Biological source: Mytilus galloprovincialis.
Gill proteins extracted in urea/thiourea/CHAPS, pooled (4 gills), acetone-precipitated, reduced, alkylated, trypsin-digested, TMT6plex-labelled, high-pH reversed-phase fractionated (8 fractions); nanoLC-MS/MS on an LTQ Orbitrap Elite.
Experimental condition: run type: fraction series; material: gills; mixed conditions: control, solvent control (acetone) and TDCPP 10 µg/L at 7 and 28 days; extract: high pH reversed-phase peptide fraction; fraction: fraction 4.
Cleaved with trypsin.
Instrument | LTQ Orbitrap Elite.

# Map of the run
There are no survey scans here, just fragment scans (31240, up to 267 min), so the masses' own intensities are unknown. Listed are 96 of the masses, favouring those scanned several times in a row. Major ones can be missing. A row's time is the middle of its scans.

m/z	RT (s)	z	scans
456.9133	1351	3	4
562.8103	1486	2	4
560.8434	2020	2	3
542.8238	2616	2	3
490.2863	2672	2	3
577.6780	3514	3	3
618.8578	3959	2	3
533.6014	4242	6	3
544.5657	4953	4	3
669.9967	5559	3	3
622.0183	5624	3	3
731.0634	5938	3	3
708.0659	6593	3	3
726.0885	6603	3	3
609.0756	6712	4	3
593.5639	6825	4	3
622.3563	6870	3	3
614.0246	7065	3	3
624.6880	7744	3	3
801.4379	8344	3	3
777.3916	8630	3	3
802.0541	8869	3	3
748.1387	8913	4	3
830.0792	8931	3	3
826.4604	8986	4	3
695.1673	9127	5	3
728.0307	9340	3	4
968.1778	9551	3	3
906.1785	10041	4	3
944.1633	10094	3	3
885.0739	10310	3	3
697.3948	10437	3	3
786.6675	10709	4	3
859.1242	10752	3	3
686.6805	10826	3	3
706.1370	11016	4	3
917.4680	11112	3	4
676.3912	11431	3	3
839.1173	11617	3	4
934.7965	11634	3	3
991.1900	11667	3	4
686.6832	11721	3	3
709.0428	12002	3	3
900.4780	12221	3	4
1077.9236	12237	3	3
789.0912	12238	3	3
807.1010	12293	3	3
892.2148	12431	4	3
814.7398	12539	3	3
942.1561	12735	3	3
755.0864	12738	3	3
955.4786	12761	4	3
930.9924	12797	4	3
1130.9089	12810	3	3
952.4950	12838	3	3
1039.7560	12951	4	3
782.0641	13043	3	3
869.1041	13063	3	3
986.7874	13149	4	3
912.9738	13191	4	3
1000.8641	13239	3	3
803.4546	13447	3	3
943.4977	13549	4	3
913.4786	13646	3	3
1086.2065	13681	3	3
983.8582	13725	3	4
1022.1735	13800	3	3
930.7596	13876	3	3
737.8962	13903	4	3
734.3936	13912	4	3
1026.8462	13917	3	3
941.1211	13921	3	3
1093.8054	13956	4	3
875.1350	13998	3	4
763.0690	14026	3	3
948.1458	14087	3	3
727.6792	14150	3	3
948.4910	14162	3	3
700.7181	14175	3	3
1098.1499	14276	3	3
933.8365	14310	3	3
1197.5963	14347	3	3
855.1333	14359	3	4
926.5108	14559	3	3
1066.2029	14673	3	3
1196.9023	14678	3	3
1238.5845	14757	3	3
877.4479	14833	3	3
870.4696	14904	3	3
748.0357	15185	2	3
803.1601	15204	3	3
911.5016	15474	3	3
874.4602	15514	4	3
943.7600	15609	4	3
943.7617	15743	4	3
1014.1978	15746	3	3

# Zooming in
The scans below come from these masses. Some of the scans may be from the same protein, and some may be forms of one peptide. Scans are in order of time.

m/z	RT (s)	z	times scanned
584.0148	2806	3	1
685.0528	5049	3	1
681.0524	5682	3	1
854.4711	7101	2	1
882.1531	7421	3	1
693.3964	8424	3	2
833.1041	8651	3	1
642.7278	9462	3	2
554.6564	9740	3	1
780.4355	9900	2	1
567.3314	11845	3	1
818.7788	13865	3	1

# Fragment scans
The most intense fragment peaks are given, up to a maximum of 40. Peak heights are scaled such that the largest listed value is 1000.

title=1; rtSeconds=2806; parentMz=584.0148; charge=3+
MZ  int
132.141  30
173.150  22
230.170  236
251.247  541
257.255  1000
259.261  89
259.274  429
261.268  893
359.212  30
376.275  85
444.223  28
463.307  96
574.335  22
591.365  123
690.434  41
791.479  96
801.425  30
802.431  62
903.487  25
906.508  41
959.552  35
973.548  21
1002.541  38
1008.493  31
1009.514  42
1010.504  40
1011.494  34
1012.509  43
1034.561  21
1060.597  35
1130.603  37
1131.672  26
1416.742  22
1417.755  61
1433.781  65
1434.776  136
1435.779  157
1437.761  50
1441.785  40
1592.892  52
Leading candidate: [TMT6plex]-EK[TMT6plex]QDTVQSK[TMT6plex] (highly likely)
Peak labels: tag ion = 230.170, y3 = 591.365, y2 = 463.307, y5 = 791.479, y1 = 376.275, y6 = 906.508, y4 = 690.434, b4 = 959.552, b5 = 1060.597, b1 = 359.212, y3-NH3 = 574.335, y7 = 1034.561

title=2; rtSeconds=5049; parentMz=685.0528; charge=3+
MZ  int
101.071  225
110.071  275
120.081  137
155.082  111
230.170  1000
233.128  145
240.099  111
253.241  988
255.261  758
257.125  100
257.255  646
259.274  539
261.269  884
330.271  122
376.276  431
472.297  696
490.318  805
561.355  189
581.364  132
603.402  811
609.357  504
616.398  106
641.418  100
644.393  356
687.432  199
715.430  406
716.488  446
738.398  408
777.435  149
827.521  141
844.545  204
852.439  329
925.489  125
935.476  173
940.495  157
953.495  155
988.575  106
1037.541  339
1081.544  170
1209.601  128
Leading candidate: [TMT6plex]-IEHENTQQQLLNK[TMT6plex] (almost certain)
Peak labels: tag ion = 230.170, y3 = 603.402, y2 = 490.318, b2 = 472.297, b3 = 609.357, y4 = 716.488, y1 = 376.276, b4 = 738.398, b5 = 852.439, Imm-H = 110.071, Imm-Q = 101.071, y5 = 844.545, b6-H2O = 935.476, b7 = 1081.544, b6 = 953.495, y5-NH3 = 827.521, a3 = 581.364, b8 = 1209.601, a6 = 925.489, internal QQ = 257.125

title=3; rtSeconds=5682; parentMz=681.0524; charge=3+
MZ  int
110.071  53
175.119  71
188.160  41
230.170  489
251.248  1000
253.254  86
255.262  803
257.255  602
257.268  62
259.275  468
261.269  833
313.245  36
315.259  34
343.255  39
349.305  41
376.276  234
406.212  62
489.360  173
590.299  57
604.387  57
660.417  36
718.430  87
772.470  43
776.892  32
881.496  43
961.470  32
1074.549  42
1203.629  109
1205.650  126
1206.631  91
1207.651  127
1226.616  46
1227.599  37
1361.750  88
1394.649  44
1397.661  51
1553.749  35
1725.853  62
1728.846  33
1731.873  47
Leading candidate: [TMT6plex]-IK[TMT6plex]DSEEYNDIK[TMT6plex] (highly likely)
Peak labels: tag ion = 230.170, y1 = 376.276, y2 = 489.360, y4 = 718.430, y3 = 604.387, y8 = 1226.616, y5 = 881.496, b1 = 343.255, a1 = 315.259, b9++ = 776.892

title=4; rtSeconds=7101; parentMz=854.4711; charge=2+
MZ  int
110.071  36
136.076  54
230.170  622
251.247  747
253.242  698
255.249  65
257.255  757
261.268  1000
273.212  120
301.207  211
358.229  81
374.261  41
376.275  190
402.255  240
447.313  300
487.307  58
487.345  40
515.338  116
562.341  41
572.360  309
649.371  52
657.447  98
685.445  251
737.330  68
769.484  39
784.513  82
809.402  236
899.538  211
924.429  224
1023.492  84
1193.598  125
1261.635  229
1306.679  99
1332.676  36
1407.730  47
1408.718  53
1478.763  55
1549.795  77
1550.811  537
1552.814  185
Leading candidate: [TMT6plex]-ATLGLVDC[Carbamidomethyl]SDAK[TMT6plex] (almost certain)
Peak labels: tag ion = 230.170, b4 = 572.360, y2 = 447.313, b5 = 685.445, b2 = 402.255, y5 = 809.402, b10 = 1261.635, y6 = 924.429, b7 = 899.538, b1 = 301.207, y1 = 376.275, y9 = 1193.598, a1 = 273.212, b3 = 515.338, y10 = 1306.679, a5 = 657.447, y7 = 1023.492, b6 = 784.513, y4 = 649.371, y11 = 1407.730, y3 = 562.341, a2 = 374.261, a3 = 487.345, b11 = 1332.676

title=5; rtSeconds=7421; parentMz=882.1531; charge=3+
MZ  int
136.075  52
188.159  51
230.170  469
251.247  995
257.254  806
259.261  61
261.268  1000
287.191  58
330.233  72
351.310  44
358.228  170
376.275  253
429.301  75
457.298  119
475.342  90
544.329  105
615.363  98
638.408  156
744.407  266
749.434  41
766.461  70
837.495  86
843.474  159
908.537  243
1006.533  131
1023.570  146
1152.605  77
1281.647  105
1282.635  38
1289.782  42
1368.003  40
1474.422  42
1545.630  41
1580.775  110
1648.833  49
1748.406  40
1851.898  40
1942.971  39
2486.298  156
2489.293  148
Leading candidate: [TMT6plex]-GAVSAEVYK[TMT6plex]EEDAAQYVK[TMT6plex] (almost certain)
Peak labels: tag ion = 230.170, b6 = 744.407, y1 = 376.275, y6 = 908.537, b2 = 358.228, b7 = 843.474, y3 = 638.408, y7 = 1023.570, b8 = 1006.533, b3 = 457.298, b4 = 544.329, y9 = 1281.647, b5 = 615.363, y2 = 475.342, y5 = 837.495, y8 = 1152.605, a3 = 429.301, a2 = 330.233, y4 = 766.461, b1 = 287.191, Imm-Y = 136.075, y4-NH3 = 749.434

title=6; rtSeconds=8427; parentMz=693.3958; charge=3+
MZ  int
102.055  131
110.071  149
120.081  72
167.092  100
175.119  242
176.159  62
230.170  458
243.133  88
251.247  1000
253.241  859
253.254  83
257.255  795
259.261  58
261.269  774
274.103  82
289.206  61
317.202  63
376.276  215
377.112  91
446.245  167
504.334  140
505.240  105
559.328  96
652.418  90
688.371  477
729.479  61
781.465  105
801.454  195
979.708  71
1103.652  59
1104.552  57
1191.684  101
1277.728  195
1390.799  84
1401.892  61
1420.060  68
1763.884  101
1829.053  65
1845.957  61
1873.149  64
Leading candidate: [TMT6plex]-SELELSSELDTLK[TMT6plex]R (almost certain)
Peak labels: b4 = 688.371, tag ion = 230.170, y1 = 175.119, b5 = 801.454, y9 = 1277.728, b2 = 446.245, Imm-E = 102.055, b3 = 559.328, y10 = 1390.799, b1 = 317.202, a1 = 289.206, y4-NH3 = 729.479, y7 = 1103.652, b8 = 1104.552

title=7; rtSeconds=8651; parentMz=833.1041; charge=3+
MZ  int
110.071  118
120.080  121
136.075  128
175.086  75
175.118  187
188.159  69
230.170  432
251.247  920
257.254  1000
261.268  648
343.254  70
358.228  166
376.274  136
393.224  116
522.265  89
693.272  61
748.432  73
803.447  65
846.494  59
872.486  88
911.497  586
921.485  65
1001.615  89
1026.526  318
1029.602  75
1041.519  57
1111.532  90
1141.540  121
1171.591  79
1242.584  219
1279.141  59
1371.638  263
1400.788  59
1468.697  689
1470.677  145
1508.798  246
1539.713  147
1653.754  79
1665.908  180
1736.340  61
Leading candidate: [TMT6plex]-QK[TMT6plex]ENAPETDDYLLEAFR (almost certain)
Peak labels: y12 = 1468.697, y7 = 911.497, tag ion = 230.170, y8 = 1026.526, y11 = 1371.638, y10 = 1242.584, y1 = 175.118, b1 = 358.228, y13 = 1539.713, Imm-Y = 136.075, y9 = 1141.540, Imm-F = 120.080, y3 = 393.224, a5 = 1001.615, y4 = 522.265, y14 = 1653.754, b5 = 1029.602, y6 = 748.432

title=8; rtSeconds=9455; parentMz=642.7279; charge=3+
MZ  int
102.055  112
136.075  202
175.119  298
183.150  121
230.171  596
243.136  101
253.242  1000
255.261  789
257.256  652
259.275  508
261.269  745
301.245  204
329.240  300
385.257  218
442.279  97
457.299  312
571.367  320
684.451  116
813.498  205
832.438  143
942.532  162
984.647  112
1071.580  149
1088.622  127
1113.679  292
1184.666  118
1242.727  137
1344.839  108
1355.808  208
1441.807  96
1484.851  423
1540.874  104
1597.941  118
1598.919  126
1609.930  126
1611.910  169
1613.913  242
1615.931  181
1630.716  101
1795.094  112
Leading candidate: [TMT6plex]-VLELEEELK[TMT6plex]PLR (almost certain)
Peak labels: tag ion = 230.171, y10 = 1484.851, b3 = 571.367, b1 = 329.240, y1 = 175.119, y7 = 1113.679, y3 = 385.257, y9 = 1355.808, b5 = 813.498, a1 = 301.245, b6 = 942.532, b7 = 1071.580, y8 = 1242.727, b8 = 1184.666, y11 = 1597.941, b4 = 684.451, Imm-E = 102.055, y6 = 984.647

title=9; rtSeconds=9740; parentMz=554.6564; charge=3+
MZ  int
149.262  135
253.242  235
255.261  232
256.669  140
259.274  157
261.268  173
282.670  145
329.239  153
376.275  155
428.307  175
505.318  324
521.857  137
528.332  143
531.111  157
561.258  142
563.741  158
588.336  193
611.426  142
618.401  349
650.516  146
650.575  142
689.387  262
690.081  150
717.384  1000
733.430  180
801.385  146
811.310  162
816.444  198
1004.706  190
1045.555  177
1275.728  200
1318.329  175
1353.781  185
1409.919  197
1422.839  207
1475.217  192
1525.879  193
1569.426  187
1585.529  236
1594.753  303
Leading candidate: [TMT6plex]-VVC[Carbamidomethyl]EVLDLEK[TMT6plex] (almost certain)
Peak labels: b4 = 717.384, y3 = 618.401, y2 = 505.318, a4 = 689.387, b5 = 816.444, b3 = 588.336, y4 = 733.430, b2 = 428.307, y1 = 376.275, b1 = 329.239

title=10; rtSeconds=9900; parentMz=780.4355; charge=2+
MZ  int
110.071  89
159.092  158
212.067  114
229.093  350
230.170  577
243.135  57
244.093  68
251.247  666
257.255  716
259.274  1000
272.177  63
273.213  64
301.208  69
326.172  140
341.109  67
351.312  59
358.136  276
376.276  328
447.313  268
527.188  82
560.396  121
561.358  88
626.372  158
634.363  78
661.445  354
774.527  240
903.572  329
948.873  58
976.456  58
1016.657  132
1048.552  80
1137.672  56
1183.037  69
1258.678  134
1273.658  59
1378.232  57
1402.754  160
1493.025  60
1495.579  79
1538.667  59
Leading candidate: NNEWLELTLAK[TMT6plex] (almost certain)
Peak labels: tag ion = 230.170, y4 = 661.445, b2 = 229.093, y6 = 903.572, y1 = 376.276, b3 = 358.136, y2 = 447.313, y5 = 774.527, Imm-W = 159.092, y7 = 1016.657, y3 = 560.396, b2-NH3 = 212.067, b4-NH3 = 527.188, b3-NH3 = 341.109

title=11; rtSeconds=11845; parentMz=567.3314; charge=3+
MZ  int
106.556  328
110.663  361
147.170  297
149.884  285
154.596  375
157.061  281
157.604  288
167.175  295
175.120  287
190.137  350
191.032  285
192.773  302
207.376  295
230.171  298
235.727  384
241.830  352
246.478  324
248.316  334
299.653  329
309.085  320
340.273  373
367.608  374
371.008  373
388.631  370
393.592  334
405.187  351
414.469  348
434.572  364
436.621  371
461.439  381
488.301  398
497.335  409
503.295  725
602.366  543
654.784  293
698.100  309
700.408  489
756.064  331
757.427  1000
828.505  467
Leading candidate: [TMT6plex]-LIEDGVELVTNIR (highly likely)
Peak labels: b5 = 757.427, y4 = 503.295, y5 = 602.366, b4 = 700.408, tag ion = 230.171, y1 = 175.120

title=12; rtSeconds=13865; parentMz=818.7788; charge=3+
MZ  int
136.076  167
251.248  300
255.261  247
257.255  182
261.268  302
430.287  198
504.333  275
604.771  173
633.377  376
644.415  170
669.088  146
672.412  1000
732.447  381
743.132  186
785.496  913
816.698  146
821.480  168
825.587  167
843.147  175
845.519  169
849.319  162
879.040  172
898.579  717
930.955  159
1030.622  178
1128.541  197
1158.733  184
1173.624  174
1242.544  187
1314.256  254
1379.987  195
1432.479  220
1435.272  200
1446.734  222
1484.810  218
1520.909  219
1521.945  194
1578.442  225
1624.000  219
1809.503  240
Leading candidate: [TMT6plex]-SILELLC[Carbamidomethyl]DESGYLVEQK[TMT6plex] (almost certain)
Peak labels: b4 = 672.412, b5 = 785.496, b6 = 898.579, y4 = 732.447, y3 = 633.377, y2 = 504.333, b11 = 1446.734, b2 = 430.287, a4 = 644.415, y5 = 845.519, Imm-Y = 136.076

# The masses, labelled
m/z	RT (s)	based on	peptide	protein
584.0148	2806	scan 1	[TMT6plex]-EK[TMT6plex]QDTVQSK[TMT6plex]	Protein DEK (A0A8B6DCF7)
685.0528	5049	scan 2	[TMT6plex]-IEHENTQQQLLNK[TMT6plex]	Uncharacterized protein (A0A8B6FZZ5)
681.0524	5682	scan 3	[TMT6plex]-IK[TMT6plex]DSEEYNDIK[TMT6plex]	Dynein regulatry complex protein 1 (A0A8B6DGU4)
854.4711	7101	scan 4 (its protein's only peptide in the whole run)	[TMT6plex]-ATLGLVDC[Carbamidomethyl]SDAK[TMT6plex]	Protein disulfide isomerase family A, member 5 (A0A8B6DHP6) (rests on one peptide)
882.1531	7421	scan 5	[TMT6plex]-GAVSAEVYK[TMT6plex]EEDAAQYVK[TMT6plex]	cAMP-dependent protein kinase regulator (A0A8B6DWN7)
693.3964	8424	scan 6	[TMT6plex]-SELELSSELDTLK[TMT6plex]R	Uncharacterized protein (A0A8B6FZZ5)
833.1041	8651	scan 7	[TMT6plex]-QK[TMT6plex]ENAPETDDYLLEAFR	Calmodulin (A0A8B6C2H4)
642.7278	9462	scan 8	[TMT6plex]-VLELEEELK[TMT6plex]PLR	Uncharacterized protein (A0A8B6FZZ5)
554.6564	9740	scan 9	[TMT6plex]-VVC[Carbamidomethyl]EVLDLEK[TMT6plex]	Protein DEK (A0A8B6DCF7)
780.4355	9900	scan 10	NNEWLELTLAK[TMT6plex]	a variant or close relative of MgC1q8
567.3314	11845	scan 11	[TMT6plex]-LIEDGVELVTNIR	Dynein regulatry complex protein 1 (A0A8B6DGU4)
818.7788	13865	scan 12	[TMT6plex]-SILELLC[Carbamidomethyl]DESGYLVEQK[TMT6plex]	Dynein regulatry complex protein 1 (A0A8B6DGU4)

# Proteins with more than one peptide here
- Scans 1 and 9: 2 peptides of Protein DEK (MGAL_10B037649, A0A8B6DCF7). These scans cover residues 53-61 and 245-254 of its 473 residues.
- Scans 2, 6 and 8: 3 peptides of Uncharacterized protein (MGAL_10B065112, A0A8B6FZZ5). These scans cover residues 330-341, 395-408 and 686-698 of its 1537 residues.
- Scans 3, 11 and 12: 3 peptides of Dynein regulatry complex protein 1 (MGAL_10B004609, A0A8B6DGU4). These scans cover residues 73-85, 265-275 and 495-511 of its 735 residues.